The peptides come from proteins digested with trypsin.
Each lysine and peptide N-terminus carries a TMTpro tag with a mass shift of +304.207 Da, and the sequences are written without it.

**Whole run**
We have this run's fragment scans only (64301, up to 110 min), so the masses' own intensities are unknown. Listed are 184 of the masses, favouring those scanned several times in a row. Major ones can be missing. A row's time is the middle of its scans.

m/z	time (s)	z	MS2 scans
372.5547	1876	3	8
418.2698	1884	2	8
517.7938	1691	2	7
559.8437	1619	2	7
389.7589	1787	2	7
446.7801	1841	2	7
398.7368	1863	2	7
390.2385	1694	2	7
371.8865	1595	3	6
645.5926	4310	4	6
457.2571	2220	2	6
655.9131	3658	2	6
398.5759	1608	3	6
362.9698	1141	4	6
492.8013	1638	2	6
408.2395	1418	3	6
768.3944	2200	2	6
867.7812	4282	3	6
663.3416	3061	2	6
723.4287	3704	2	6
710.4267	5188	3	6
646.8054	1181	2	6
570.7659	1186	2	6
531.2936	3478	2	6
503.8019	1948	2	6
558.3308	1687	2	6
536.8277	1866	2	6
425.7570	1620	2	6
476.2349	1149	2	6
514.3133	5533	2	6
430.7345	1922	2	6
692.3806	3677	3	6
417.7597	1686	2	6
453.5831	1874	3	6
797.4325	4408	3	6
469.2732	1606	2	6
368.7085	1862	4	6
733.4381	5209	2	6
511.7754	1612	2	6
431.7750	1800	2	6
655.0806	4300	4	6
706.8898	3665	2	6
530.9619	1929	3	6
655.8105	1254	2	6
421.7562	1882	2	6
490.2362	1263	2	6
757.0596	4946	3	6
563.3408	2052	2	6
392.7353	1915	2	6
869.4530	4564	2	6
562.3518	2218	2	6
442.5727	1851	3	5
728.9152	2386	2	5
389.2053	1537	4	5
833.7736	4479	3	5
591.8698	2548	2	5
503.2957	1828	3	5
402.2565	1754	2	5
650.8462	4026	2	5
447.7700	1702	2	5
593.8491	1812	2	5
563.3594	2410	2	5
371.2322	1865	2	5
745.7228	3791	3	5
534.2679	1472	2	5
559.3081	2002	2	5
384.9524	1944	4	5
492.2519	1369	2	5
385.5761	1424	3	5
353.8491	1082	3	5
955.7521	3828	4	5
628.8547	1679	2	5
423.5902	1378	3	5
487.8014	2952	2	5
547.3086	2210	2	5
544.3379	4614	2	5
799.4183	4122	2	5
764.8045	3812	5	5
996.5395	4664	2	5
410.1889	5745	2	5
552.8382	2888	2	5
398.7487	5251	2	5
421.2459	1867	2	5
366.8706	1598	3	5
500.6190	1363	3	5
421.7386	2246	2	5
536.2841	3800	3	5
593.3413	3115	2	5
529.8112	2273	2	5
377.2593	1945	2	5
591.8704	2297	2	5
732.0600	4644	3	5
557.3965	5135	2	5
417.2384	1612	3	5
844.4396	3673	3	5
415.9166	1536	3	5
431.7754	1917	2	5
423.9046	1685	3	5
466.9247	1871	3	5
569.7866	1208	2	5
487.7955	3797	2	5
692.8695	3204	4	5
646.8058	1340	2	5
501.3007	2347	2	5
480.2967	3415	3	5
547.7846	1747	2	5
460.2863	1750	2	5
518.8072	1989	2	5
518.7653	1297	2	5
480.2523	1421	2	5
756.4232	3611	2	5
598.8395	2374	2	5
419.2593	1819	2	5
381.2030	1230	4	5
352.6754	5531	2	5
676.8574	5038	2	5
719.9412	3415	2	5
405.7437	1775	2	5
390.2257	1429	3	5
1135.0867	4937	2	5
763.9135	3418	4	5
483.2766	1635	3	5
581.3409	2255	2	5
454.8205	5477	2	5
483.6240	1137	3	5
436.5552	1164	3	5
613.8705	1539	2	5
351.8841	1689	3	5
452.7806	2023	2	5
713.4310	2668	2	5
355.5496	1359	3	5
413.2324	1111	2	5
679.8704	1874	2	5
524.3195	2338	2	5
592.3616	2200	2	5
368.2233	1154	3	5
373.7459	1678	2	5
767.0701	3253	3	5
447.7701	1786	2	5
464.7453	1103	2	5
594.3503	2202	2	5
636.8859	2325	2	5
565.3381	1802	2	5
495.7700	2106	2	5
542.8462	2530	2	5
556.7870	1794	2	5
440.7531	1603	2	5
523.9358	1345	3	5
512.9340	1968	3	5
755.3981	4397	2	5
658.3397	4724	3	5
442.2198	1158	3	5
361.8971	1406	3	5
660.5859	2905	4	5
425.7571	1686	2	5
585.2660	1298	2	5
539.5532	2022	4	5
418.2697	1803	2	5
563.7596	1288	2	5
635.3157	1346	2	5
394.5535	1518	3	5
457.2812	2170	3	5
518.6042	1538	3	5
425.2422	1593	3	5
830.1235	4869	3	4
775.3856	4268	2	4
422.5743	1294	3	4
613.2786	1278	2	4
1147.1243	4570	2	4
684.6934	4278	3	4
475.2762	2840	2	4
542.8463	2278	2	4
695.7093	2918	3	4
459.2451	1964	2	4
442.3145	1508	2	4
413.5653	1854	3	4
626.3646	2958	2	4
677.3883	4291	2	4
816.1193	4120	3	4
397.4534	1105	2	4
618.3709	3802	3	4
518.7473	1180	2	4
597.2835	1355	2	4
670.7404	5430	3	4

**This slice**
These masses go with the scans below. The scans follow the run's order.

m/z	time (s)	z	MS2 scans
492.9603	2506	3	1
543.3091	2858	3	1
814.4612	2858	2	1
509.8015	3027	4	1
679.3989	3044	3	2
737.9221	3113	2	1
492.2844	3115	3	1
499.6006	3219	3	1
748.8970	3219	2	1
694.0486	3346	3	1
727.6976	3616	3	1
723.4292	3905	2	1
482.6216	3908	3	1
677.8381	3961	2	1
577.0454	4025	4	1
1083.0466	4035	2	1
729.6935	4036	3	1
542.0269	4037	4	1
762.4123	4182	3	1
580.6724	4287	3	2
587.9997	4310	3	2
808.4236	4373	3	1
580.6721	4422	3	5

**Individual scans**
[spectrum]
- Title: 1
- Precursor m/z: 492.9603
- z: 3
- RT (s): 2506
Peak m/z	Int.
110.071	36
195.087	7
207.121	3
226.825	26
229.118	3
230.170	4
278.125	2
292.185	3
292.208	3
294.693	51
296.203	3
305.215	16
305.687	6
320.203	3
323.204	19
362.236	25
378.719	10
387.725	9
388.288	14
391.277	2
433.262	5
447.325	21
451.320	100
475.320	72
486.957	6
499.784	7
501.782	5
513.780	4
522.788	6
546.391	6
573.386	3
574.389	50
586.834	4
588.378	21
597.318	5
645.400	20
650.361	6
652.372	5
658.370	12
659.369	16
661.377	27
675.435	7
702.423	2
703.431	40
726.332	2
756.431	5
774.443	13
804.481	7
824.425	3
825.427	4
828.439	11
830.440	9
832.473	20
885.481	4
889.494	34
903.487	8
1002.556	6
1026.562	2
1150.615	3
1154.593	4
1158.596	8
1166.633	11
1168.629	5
Ranking:
1) GIVEEGHK (confident)
Interpreted peaks: 110.071 (Imm-H) | 195.087 (int. GH) | 229.118 (int. VE) | 294.693 (y2^2) | 305.215 (intact tag) | 323.204 (y3^2) | 362.236 (b1) | 378.719 (y4-H2O^2) | 387.725 (y4^2) | 447.325 (a2) | 451.320 (y1) | 475.320 (b2) | 486.957 (precursor-H2O^3) | 501.782 (y6^2) | 513.780 (b7^2) | 546.391 (a3) | 574.389 (b3) | 588.378 (y2) | 645.400 (y3) | 675.435 (a4) | 703.431 (b4) | 756.431 (y4-H2O) | 774.443 (y4) | 804.481 (a5) | 832.473 (b5) | 885.481 (y5-H2O) | 889.494 (b6) | 903.487 (y5) | 1002.556 (y6) | 1026.562 (b7)

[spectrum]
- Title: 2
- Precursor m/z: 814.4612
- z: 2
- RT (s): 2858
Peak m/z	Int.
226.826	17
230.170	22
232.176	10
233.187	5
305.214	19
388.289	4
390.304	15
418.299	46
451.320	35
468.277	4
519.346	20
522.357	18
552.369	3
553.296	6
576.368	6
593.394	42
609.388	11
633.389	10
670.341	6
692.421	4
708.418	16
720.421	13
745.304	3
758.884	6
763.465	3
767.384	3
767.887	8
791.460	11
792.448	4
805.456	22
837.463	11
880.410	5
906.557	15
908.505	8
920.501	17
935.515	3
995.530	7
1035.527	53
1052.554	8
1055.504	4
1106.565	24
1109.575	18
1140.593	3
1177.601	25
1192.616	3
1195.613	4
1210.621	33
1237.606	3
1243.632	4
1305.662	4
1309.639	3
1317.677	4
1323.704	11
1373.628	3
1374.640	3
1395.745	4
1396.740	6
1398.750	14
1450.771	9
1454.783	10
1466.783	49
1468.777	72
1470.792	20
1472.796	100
Ranking:
1) LTGGSAEDAAK (confident)
Interpreted peaks: 305.214 (intact tag) | 390.304 (a1) | 418.299 (b1) | 451.320 (y1) | 519.346 (b2) | 522.357 (y2) | 576.368 (b3) | 593.394 (y3) | 633.389 (b4) | 708.418 (y4) | 720.421 (b5) | 763.465 (a6) | 791.460 (b6) | 805.456 (precursor-H2O^2) | 837.463 (y5) | 908.505 (y6) | 920.501 (b7) | 995.530 (y7) | 1035.527 (b8) | 1052.554 (y8) | 1106.565 (b9) | 1109.575 (y9) | 1177.601 (b10) | 1192.616 (y10-H2O) | 1210.621 (y10)

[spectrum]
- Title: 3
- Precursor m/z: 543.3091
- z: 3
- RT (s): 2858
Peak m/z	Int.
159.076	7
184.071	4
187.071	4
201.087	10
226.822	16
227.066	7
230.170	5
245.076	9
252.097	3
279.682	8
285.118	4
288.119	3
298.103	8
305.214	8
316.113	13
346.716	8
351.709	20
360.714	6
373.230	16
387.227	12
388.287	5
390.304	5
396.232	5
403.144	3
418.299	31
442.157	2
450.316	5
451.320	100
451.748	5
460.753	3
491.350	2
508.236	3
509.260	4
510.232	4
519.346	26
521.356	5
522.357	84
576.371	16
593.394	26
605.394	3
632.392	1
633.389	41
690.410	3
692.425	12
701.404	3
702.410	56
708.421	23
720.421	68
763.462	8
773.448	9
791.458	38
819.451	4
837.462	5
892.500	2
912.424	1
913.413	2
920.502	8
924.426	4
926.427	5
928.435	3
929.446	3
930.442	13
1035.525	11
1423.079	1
The same neutral mass as scan 2, in a different charge state and at about the same time. The peaks in common include that scan's b6, b7, b8, y1, y2, y3, y4 and y5.
Ranking:
1) LTGGSAEDAAK (confident)
Interpreted peaks: 159.076 (int. TG) | 187.071 (int. DA) | 201.087 (int. AE) | 227.066 (int. ED-H2O) | 245.076 (int. ED) | 288.119 (int. SAE) | 298.103 (int. AED-H2O) | 305.214 (intact tag) | 316.113 (int. AED) | 390.304 (a1) | 403.144 (int. SAED) | 418.299 (b1) | 451.320 (y1) | 491.350 (a2) | 519.346 (b2) | 522.357 (y2) | 576.371 (b3) | 593.394 (y3) | 605.394 (a4) | 633.389 (b4) | 690.410 (y4-H2O) | 692.425 (a5) | 702.410 (b5-H2O) | 708.421 (y4) | 720.421 (b5) | 763.462 (a6) | 773.448 (b6-H2O) | 791.458 (b6) | 819.451 (y5-H2O) | 837.462 (y5) | 892.500 (a7) | 920.502 (b7) | 1035.525 (b8)

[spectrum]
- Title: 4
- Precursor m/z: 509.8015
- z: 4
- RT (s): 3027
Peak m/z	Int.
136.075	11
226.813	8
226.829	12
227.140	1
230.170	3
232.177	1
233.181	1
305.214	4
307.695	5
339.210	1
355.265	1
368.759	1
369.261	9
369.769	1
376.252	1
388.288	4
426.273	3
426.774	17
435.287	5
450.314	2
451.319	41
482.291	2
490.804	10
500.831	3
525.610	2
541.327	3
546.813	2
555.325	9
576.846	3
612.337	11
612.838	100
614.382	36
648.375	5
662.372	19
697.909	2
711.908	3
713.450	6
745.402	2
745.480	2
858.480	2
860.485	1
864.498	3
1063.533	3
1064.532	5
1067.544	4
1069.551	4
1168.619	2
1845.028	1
Ranking:
1) KDQEDVVYK (confident)
Interpreted peaks: 136.075 (Imm-Y) | 305.214 (intact tag) | 307.695 (y2^2) | 369.261 (b1^2) | 426.774 (b2^2) | 451.319 (y1) | 482.291 (b3-NH3^2) | 490.804 (b3^2) | 546.813 (b4-NH3^2) | 555.325 (b4^2) | 612.838 (b5^2) | 614.382 (y2) | 662.372 (b6^2) | 711.908 (b7^2) | 713.450 (y3)

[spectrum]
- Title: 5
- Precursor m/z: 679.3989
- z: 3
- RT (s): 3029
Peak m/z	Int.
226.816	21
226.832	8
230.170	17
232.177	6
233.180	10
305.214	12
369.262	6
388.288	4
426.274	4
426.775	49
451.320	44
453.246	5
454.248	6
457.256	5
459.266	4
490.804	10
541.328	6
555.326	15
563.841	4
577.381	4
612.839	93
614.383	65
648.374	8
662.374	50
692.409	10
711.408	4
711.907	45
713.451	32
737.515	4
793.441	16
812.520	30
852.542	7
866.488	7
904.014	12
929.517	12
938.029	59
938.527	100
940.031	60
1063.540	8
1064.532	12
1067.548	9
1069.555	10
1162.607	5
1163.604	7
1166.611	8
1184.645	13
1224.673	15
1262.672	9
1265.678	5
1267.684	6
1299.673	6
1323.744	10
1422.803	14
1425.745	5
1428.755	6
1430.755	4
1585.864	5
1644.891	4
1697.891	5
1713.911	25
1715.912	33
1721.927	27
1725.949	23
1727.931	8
The same neutral mass as scan 4, in a different charge state and at about the same time. The peaks in common include that scan's b3^2, b4^2, b5^2, b6^2, b7^2, y1, y2 and y3.
Ranking:
1) KDQEDVVYK (confident)
Interpreted peaks: 305.214 (intact tag) | 369.262 (b1^2) | 426.775 (b2^2) | 451.320 (y1) | 490.804 (b3^2) | 555.326 (b4^2) | 612.839 (b5^2) | 614.383 (y2) | 662.374 (b6^2) | 711.907 (b7^2) | 713.451 (y3) | 737.515 (b1) | 793.441 (b8^2) | 812.520 (y4) | 852.542 (b2) | 1184.645 (y7) | 1224.673 (b5) | 1299.673 (y8) | 1323.744 (b6) | 1422.803 (b7) | 1585.864 (b8)

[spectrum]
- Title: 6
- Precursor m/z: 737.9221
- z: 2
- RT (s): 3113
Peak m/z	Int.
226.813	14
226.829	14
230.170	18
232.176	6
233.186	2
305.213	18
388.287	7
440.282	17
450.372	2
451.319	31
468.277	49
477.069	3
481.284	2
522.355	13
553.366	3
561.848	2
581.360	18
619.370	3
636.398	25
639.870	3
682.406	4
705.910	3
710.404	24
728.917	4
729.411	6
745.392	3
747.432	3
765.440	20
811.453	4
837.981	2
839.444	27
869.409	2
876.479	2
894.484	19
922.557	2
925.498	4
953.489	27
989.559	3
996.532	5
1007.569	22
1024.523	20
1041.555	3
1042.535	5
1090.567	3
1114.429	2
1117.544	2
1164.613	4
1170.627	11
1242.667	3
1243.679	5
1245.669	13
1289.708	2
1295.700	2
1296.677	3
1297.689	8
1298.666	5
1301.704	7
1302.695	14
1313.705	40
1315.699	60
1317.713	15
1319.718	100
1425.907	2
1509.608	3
Ranking:
1) YLEENAK (confident)
Interpreted peaks: 305.213 (intact tag) | 440.282 (a1) | 451.319 (y1) | 468.277 (b1) | 522.355 (y2) | 553.366 (a2) | 581.360 (b2) | 619.370 (y3-NH3) | 636.398 (y3) | 682.406 (a3) | 710.404 (b3) | 728.917 (precursor-H2O^2) | 729.411 (precursor-NH3^2) | 747.432 (y4-H2O) | 765.440 (y4) | 811.453 (a4) | 839.444 (b4) | 876.479 (y5-H2O) | 894.484 (y5) | 925.498 (a5) | 953.489 (b5) | 989.559 (y6-H2O) | 996.532 (a6) | 1007.569 (y6) | 1024.523 (b6)

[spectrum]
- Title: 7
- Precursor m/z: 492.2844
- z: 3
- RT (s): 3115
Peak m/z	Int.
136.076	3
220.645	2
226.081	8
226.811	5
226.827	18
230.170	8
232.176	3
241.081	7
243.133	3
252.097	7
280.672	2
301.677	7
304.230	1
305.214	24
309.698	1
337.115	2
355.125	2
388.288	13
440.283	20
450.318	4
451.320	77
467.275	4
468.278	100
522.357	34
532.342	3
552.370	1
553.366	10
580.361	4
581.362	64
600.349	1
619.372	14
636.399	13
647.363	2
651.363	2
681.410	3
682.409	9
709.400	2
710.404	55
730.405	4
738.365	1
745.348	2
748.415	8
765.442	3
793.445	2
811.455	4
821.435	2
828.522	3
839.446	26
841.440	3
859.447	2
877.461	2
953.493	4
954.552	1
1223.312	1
The same neutral mass as scan 6, in a different charge state and at about the same time. The peaks in common include scan 6's b2, b3, b4, b5, y1, y2, y3 and y4.
Ranking:
1) YLEENAK (confident)
Interpreted peaks: 136.076 (Imm-Y) | 243.133 (int. LE) | 305.214 (intact tag) | 440.283 (a1) | 451.320 (y1) | 468.278 (b1) | 522.357 (y2) | 553.366 (a2) | 581.362 (b2) | 619.372 (y3-NH3) | 636.399 (y3) | 682.409 (a3) | 710.404 (b3) | 748.415 (y4-NH3) | 765.442 (y4) | 811.455 (a4) | 821.435 (b4-H2O) | 839.446 (b4) | 877.461 (y5-NH3) | 953.493 (b5)

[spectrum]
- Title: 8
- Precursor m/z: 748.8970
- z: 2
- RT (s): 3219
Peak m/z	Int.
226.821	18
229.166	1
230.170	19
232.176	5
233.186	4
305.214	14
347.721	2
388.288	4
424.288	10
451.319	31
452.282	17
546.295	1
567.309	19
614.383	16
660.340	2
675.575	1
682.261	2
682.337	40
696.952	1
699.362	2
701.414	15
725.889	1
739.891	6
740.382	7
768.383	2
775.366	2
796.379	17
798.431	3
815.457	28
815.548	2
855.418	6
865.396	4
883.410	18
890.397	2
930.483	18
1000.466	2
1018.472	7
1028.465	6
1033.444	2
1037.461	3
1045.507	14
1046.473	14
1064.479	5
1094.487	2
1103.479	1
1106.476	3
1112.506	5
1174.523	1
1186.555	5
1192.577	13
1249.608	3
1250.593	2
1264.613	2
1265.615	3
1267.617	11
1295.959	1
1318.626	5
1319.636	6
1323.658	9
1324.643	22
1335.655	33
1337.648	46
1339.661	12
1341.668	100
Ranking:
1) FDDNSYK (confident)
Interpreted peaks: 305.214 (intact tag) | 424.288 (a1) | 451.319 (y1) | 452.282 (b1) | 567.309 (b2) | 614.383 (y2) | 682.337 (b3) | 701.414 (y3) | 739.891 (precursor-H2O^2) | 740.382 (precursor-NH3^2) | 768.383 (a4) | 796.379 (b4) | 798.431 (y4-NH3) | 815.457 (y4) | 855.418 (a5) | 865.396 (b5-H2O) | 883.410 (b5) | 930.483 (y5) | 1018.472 (a6) | 1028.465 (b6-H2O) | 1045.507 (y6) | 1046.473 (b6)

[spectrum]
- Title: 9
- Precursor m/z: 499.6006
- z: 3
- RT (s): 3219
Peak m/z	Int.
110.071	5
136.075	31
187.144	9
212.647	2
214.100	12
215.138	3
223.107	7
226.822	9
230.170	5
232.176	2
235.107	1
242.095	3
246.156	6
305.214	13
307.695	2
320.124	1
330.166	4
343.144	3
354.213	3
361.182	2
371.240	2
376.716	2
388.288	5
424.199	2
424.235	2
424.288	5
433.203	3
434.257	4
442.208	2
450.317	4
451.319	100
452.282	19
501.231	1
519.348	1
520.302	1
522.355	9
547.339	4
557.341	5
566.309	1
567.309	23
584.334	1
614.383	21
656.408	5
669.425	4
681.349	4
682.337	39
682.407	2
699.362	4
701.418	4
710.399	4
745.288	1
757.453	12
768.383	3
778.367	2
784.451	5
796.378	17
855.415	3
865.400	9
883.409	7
The same neutral mass as scan 8, at another charge and at about the same time. Recurring here: that scan's b1, b2, b3, b4, b5, y1, y2 and y3.
Ranking:
1) FDDNSYK (confident)
Interpreted peaks: 136.075 (Imm-Y) | 305.214 (intact tag) | 307.695 (y2^2) | 424.288 (a1) | 451.319 (y1) | 452.282 (b1) | 567.309 (b2) | 614.383 (y2) | 682.337 (b3) | 701.418 (y3) | 768.383 (a4) | 778.367 (b4-H2O) | 796.378 (b4) | 855.415 (a5) | 865.400 (b5-H2O) | 883.409 (b5)

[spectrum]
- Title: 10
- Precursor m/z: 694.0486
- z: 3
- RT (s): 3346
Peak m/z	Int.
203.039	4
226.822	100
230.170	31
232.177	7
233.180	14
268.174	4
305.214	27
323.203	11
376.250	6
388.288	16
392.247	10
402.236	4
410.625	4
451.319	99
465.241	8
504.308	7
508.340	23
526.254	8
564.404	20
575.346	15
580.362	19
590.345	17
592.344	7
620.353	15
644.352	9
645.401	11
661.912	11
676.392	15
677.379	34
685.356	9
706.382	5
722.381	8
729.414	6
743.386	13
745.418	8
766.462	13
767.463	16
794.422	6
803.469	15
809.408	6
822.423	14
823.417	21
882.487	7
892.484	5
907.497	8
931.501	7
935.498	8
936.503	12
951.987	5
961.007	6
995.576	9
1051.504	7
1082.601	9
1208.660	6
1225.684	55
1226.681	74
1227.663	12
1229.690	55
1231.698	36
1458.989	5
Ranking:
1) M(ox)LEDQNLISAHGK (confident)
Interpreted peaks: 305.214 (intact tag) | 323.203 (y3^2) | 402.236 (y5^2) | 451.319 (y1) | 508.340 (y2) | 645.401 (y3) | 803.469 (y5) | 809.408 (b4) | 1051.504 (b6)

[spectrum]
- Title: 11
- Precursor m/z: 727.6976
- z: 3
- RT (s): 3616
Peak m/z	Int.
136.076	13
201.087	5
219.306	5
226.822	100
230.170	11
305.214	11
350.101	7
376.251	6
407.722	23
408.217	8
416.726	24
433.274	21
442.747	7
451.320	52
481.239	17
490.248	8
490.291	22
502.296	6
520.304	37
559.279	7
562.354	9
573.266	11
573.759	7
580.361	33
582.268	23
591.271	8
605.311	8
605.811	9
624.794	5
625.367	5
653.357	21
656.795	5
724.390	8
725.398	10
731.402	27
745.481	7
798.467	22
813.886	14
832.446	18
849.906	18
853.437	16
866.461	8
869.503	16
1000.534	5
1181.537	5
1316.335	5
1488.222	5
Ranking:
1) QSPNTM(ox)SDMAAFEK (confident)
Interpreted peaks: 305.214 (intact tag) | 350.101 (int. M(ox)SD) | 433.274 (b1) | 451.320 (y1) | 502.296 (b2-H2O) | 520.304 (b2) | 562.354 (y2-H2O) | 580.361 (y2) | 731.402 (b4) | 798.467 (y4) | 832.446 (b5) | 869.503 (y5) | 1000.534 (y6) | 1181.537 (b8)

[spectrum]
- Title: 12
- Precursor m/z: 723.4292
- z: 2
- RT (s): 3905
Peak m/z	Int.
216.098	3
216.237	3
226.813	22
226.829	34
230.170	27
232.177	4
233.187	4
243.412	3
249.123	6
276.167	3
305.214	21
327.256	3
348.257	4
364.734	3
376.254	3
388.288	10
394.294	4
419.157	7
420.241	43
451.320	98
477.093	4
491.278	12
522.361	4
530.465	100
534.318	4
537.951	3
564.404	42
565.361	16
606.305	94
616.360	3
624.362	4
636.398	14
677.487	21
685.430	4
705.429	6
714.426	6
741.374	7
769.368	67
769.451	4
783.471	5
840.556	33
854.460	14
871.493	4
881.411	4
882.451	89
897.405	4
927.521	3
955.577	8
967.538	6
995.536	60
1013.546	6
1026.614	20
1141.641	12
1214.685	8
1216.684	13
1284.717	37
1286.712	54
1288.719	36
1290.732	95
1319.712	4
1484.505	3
Ranking:
1) DADYLIK (confident)
Interpreted peaks: 305.214 (intact tag) | 420.241 (b1) | 451.320 (y1) | 491.278 (b2) | 564.404 (y2) | 606.305 (b3) | 677.487 (y3) | 714.426 (precursor-H2O^2) | 741.374 (a4) | 769.368 (b4) | 840.556 (y4) | 854.460 (a5) | 882.451 (b5) | 955.577 (y5) | 967.538 (a6) | 995.536 (b6) | 1026.614 (y6)

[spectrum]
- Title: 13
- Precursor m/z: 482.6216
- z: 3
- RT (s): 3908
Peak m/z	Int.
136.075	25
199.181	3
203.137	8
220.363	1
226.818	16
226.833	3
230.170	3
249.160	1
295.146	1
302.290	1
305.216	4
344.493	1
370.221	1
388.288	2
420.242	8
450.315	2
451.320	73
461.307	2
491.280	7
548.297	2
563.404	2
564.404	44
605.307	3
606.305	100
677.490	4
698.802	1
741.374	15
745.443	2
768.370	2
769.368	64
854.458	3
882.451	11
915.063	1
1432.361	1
The same neutral mass as scan 12, in a different charge state and at about the same time. The peaks in common include that scan's b1, b2, b3, b4, b5, y1, y2 and y3.
Ranking:
1) DADYLIK (confident)
Interpreted peaks: 136.075 (Imm-Y) | 305.216 (intact tag) | 420.242 (b1) | 451.320 (y1) | 491.280 (b2) | 564.404 (y2) | 606.305 (b3) | 677.490 (y3) | 741.374 (a4) | 769.368 (b4) | 854.458 (a5) | 882.451 (b5)

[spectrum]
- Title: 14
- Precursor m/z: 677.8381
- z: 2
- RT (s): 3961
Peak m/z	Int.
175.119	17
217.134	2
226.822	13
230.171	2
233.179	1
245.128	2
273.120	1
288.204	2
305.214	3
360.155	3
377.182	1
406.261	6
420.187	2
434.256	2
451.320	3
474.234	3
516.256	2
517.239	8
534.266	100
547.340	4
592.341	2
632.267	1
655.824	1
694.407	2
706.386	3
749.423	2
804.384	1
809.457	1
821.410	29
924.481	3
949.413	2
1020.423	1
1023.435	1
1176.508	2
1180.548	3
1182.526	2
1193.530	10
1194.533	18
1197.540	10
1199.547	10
Ranking:
1) TWNDPFDR (fairly confident)
Interpreted peaks: 175.119 (y1) | 217.134 (int. PF-CO) | 245.128 (int. PF) | 273.120 (y2-NH3) | 305.214 (intact tag) | 360.155 (int. DPF) | 406.261 (b1) | 420.187 (y3-NH3) | 516.256 (y4-H2O) | 517.239 (y4-NH3) | 534.266 (y4) | 592.341 (b2) | 632.267 (y5-NH3) | 706.386 (b3) | 804.384 (b4-NH3) | 821.410 (b4) | 949.413 (y7) | 1180.548 (b7)

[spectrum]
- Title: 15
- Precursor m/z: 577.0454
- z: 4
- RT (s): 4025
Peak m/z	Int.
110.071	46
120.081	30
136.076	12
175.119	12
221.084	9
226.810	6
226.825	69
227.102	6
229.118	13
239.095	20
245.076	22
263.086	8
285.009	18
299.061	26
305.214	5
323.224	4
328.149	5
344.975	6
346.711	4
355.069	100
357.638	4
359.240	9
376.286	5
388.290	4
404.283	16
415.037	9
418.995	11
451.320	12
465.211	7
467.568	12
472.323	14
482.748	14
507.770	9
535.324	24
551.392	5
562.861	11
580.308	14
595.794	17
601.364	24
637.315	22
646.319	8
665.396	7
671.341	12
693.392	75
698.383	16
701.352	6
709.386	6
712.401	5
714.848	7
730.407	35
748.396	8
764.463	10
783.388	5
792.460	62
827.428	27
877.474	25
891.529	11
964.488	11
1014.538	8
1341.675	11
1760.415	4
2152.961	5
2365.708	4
Ranking:
1) VMYEHPETHFEELALR (confident)
Interpreted peaks: 110.071 (Imm-H) | 120.081 (Imm-F) | 136.076 (Imm-Y) | 175.119 (y1) | 227.102 (int. PE) | 305.214 (intact tag) | 328.149 (int. PET) | 359.240 (y3) | 376.286 (a1) | 404.283 (b1) | 465.211 (int. HPET) | 472.323 (y4) | 482.748 (b5^2) | 507.770 (y8^2) | 535.324 (b2) | 595.794 (b7^2) | 601.364 (y5) | 637.315 (b8-H2O^2) | 646.319 (b8^2) | 671.341 (y11^2) | 698.383 (b3) | 712.401 (y6-H2O) | 714.848 (b9^2) | 730.407 (y6) | 827.428 (b4) | 877.474 (y7) | 964.488 (b5) | 1014.538 (y8) | 1341.675 (y11)

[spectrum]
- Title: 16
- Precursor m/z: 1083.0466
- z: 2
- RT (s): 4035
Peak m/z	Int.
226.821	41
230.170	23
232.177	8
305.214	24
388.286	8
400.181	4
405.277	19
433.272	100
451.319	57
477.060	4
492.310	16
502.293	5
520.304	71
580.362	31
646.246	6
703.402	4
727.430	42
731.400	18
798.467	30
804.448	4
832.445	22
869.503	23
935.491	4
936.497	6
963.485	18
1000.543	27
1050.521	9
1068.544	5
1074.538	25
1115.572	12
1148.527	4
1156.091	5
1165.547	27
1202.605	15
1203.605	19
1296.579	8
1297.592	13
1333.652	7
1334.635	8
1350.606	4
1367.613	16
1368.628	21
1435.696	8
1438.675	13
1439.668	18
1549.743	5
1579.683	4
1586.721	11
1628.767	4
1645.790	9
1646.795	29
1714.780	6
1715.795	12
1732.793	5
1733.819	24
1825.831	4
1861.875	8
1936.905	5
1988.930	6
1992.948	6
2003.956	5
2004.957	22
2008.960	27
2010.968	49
Against scan 11, this peptide measures about 15.99 Da lighter. Recurring here: scan 11's b2, b4, b5, y1, y2, y4, y5 and y6. Moved by the same mass: that scan's b8 to 1165.547.
Ranking:
1) QSPNTMSDMAAFEK (confident)
Interpreted peaks: 305.214 (intact tag) | 400.181 (int. SPNT) | 405.277 (a1) | 433.272 (b1) | 451.319 (y1) | 492.310 (a2) | 502.293 (b2-H2O) | 520.304 (b2) | 580.362 (y2) | 646.246 (int. PNTMSD) | 703.402 (a4) | 727.430 (y3) | 731.400 (b4) | 798.467 (y4) | 804.448 (a5) | 832.445 (b5) | 869.503 (y5) | 935.491 (a6) | 963.485 (b6) | 1000.543 (y6) | 1050.521 (b7) | 1074.538 (precursor-NH3^2) | 1115.572 (y7) | 1148.527 (b8-NH3) | 1165.547 (b8) | 1202.605 (y8) | 1203.605 (y8+i) | 1296.579 (b9) | 1297.592 (b9+i) | 1333.652 (y9) | 1350.606 (b10-NH3) | 1367.613 (b10) | 1628.767 (y12-NH3) | 1645.790 (y12) | 1714.780 (b13) | 1715.795 (y13-NH3)

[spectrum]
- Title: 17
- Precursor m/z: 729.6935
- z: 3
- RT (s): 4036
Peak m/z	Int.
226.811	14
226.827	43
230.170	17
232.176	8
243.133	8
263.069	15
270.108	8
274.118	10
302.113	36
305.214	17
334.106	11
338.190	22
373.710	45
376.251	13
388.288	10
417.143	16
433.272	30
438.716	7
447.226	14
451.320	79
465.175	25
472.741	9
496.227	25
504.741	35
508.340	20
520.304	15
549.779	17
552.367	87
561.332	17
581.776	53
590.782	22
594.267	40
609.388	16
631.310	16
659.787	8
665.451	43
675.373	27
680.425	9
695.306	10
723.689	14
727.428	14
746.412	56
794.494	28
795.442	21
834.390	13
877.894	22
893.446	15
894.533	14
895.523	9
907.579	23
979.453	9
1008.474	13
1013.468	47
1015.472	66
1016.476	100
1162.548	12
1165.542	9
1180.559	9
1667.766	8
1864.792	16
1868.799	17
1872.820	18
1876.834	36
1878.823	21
Ranking:
1) QSPNTMSDMAAFEK with a sodium ion in place of a proton (+21.982 Da) (unlocalised) (doubtful)
Interpreted peaks: 305.214 (intact tag) | 433.272 (b1) | 451.320 (y1) | 520.304 (b2) | 723.689 (precursor-H2O^3) | 727.428 (y3) | 834.390 (y12^2) | 877.894 (y13^2) | 1667.766 (y12)

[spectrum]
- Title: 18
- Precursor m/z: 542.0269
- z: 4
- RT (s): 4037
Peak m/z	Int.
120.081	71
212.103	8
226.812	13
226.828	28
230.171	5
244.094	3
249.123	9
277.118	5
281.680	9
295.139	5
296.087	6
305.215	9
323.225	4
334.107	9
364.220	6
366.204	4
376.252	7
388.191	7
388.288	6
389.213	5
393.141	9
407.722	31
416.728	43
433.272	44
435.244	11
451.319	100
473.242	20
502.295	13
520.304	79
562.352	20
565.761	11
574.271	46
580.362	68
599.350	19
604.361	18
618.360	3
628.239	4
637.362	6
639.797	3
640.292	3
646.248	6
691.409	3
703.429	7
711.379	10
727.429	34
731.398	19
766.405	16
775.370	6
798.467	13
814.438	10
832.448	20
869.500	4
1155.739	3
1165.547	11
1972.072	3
Same neutral mass as scan 16, in a different charge state and at about the same time. Shared peaks include scan 16's b4, b5, b8, y1, y2, y3, y4 and y5.
Ranking:
1) QSPNTMSDMAAFEK (confident)
Interpreted peaks: 120.081 (Imm-F) | 212.103 (int. PN) | 249.123 (int. FE-CO) | 277.118 (int. FE) | 281.680 (y2-H2O^2) | 305.215 (intact tag) | 334.107 (int. MSD) | 364.220 (y3^2) | 433.272 (b1) | 451.319 (y1) | 502.295 (b2-H2O) | 520.304 (b2) | 562.352 (y2-H2O) | 580.362 (y2) | 599.350 (b3-H2O) | 646.248 (int. PNTMSD) | 727.429 (y3) | 731.398 (b4) | 798.467 (y4) | 814.438 (b5-H2O) | 832.448 (b5) | 869.500 (y5) | 1165.547 (b8)

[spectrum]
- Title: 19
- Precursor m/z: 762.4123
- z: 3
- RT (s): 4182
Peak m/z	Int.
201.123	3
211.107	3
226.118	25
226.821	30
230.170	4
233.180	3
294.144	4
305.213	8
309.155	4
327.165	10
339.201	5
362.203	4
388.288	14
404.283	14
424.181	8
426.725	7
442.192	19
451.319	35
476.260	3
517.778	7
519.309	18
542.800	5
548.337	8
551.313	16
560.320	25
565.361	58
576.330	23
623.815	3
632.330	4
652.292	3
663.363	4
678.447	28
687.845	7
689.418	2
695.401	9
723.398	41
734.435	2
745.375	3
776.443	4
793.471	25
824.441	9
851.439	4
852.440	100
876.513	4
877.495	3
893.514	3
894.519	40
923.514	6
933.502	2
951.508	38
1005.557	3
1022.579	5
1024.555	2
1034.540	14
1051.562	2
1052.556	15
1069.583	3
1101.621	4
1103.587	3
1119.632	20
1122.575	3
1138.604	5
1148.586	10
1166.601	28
Ranking:
1) VDGFEVTNPQTDLNK (confident)
Interpreted peaks: 201.123 (int. VT) | 226.118 (int. PQ) | 305.213 (intact tag) | 309.155 (int. PQT-H2O) | 327.165 (int. PQT) | 404.283 (b1) | 442.192 (int. PQTD) | 451.319 (y1) | 519.309 (b2) | 548.337 (a3) | 551.313 (y7-H2O^2) | 560.320 (y7^2) | 565.361 (y2) | 576.330 (b3) | 678.447 (y3) | 695.401 (a4) | 723.398 (b4) | 776.443 (y4-NH3) | 793.471 (y4) | 824.441 (a5) | 852.440 (b5) | 876.513 (y5-H2O) | 877.495 (y5-NH3) | 894.519 (y5) | 923.514 (a6) | 933.502 (b6-H2O) | 951.508 (b6) | 1005.557 (y6-NH3) | 1022.579 (y6) | 1024.555 (a7) | 1034.540 (b7-H2O) | 1052.556 (b7) | 1101.621 (y7-H2O) | 1119.632 (y7) | 1138.604 (a8) | 1148.586 (b8-H2O) | 1166.601 (b8)

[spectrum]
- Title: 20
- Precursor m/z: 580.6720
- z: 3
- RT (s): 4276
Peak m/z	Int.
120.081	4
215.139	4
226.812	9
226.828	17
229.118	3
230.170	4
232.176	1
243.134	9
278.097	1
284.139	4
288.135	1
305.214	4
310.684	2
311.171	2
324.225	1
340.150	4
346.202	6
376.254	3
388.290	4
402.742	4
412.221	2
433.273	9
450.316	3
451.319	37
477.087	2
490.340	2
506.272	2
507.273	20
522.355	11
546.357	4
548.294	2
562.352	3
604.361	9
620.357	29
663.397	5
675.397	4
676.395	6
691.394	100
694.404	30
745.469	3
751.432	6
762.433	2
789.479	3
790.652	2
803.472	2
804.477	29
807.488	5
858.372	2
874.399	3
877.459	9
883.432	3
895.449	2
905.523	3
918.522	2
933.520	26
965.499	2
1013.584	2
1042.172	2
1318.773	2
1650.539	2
Ranking:
1) SDLALELDGAK (confident)
Interpreted peaks: 215.139 (int. LE-CO) | 229.118 (int. DL) | 243.134 (int. LE) | 305.214 (intact tag) | 451.319 (y1) | 507.273 (b2) | 522.355 (y2) | 562.352 (y3-NH3) | 620.357 (b3) | 663.397 (a4) | 676.395 (y4-H2O) | 691.394 (b4) | 694.404 (y4) | 789.479 (y5-H2O) | 804.477 (b5) | 807.488 (y5) | 905.523 (a6) | 918.522 (y6-H2O) | 933.520 (b6)

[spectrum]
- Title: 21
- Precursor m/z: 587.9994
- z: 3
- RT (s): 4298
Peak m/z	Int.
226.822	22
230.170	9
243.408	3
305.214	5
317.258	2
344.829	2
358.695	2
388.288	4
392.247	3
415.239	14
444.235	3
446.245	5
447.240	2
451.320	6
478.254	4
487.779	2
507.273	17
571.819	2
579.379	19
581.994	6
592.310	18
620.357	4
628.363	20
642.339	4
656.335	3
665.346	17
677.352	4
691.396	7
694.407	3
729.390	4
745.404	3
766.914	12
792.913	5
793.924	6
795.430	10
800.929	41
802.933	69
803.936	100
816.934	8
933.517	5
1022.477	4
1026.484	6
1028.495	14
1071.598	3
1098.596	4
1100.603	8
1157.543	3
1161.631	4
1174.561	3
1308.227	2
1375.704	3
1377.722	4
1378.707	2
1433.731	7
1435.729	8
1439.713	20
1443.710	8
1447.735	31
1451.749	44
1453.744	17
Relative to scan 20, the neutral mass is about 21.98 Da heavier. Shared peaks include scan 20's b2, b3, b4, b6 and y1.
Ranking:
1) SDLALELDGAK + a sodium ion in place of a proton (+21.982 Da) (site open) (fairly confident)
Interpreted peaks: 305.214 (intact tag) | 358.695 (y4^2) | 392.247 (b1) | 415.239 (y5^2) | 451.320 (y1) | 507.273 (b2) | 571.819 (y8^2) | 579.379 (y3) | 581.994 (precursor-H2O^3) | 620.357 (b3) | 628.363 (y9^2) | 691.396 (b4) | 933.517 (b6) | 1071.598 (y7)

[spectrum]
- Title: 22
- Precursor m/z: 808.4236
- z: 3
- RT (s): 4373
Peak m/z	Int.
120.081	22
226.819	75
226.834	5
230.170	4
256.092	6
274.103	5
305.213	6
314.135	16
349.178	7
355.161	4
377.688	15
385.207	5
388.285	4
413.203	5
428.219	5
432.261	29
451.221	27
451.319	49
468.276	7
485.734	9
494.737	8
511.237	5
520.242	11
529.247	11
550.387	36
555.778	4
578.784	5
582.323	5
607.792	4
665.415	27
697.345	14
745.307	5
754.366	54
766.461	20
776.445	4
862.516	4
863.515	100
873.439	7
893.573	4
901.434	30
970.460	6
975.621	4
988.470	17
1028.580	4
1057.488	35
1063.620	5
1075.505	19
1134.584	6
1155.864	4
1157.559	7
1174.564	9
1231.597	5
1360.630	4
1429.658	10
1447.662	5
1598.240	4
Ranking:
1) YNDGFSSVGESLPTDVK (confident)
Interpreted peaks: 120.081 (Imm-F) | 256.092 (int. GES-H2O) | 274.103 (int. GES) | 305.213 (intact tag) | 314.135 (int. PTD) | 413.203 (int. PTDV) | 432.261 (y5^2) | 451.319 (y1) | 468.276 (b1) | 550.387 (y2) | 582.323 (b2) | 665.415 (y3) | 697.345 (b3) | 754.366 (b4) | 766.461 (y4) | 863.515 (y5) | 873.439 (a5) | 901.434 (b5) | 970.460 (b6-H2O) | 988.470 (b6) | 1057.488 (b7-H2O) | 1063.620 (y7) | 1075.505 (b7) | 1174.564 (b8) | 1231.597 (b9) | 1360.630 (b10) | 1429.658 (b11-H2O) | 1447.662 (b11)

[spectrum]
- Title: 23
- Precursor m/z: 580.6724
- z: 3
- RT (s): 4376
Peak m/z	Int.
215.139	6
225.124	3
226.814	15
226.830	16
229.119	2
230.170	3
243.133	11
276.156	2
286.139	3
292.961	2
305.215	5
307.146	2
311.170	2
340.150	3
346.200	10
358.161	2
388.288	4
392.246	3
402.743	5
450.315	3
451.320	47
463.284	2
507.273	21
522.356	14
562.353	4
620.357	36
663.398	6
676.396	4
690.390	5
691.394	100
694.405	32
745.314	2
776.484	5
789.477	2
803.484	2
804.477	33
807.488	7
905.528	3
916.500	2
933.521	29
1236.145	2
The same precursor as scan 20, but 2 min later. Recurring here: scan 20's b3, b4, b5, b6, y1, y2, y4 and y5.
Ranking:
1) SDLALELDGAK (confident)
Interpreted peaks: 215.139 (int. LE-CO) | 225.124 (int. LE-H2O) | 229.119 (int. DL) | 243.133 (int. LE) | 286.139 (int. LDG) | 305.215 (intact tag) | 340.150 (int. ELD-H2O) | 358.161 (int. ELD) | 392.246 (b1) | 451.320 (y1) | 507.273 (b2) | 522.356 (y2) | 562.353 (y3-NH3) | 620.357 (b3) | 663.398 (a4) | 676.396 (y4-H2O) | 691.394 (b4) | 694.405 (y4) | 776.484 (a5) | 789.477 (y5-H2O) | 804.477 (b5) | 807.488 (y5) | 905.528 (a6) | 933.521 (b6)

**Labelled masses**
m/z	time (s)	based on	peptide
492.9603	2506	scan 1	GIVEEGHK
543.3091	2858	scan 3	LTGGSAEDAAK
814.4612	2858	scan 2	LTGGSAEDAAK
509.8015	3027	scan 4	KDQEDVVYK
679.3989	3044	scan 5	KDQEDVVYK
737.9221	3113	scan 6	YLEENAK
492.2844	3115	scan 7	YLEENAK
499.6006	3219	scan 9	FDDNSYK
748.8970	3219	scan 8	FDDNSYK
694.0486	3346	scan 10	M(ox)LEDQNLISAHGK
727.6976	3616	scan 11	QSPNTM(ox)SDMAAFEK
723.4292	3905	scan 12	DADYLIK
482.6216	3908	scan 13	DADYLIK
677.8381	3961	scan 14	TWNDPFDR
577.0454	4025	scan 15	VMYEHPETHFEELALR
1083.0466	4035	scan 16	QSPNTMSDMAAFEK
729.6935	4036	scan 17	QSPNTMSDMAAFEK, carrying a sodium ion in place of a proton (+21.982 Da) at an undetermined site (only a guess)
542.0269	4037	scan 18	QSPNTMSDMAAFEK
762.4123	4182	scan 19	VDGFEVTNPQTDLNK
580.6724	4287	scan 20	SDLALELDGAK
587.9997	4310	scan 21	SDLALELDGAK and a sodium ion in place of a proton (+21.982 Da), position not fixed by the fragments
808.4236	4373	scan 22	YNDGFSSVGESLPTDVK
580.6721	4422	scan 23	SDLALELDGAK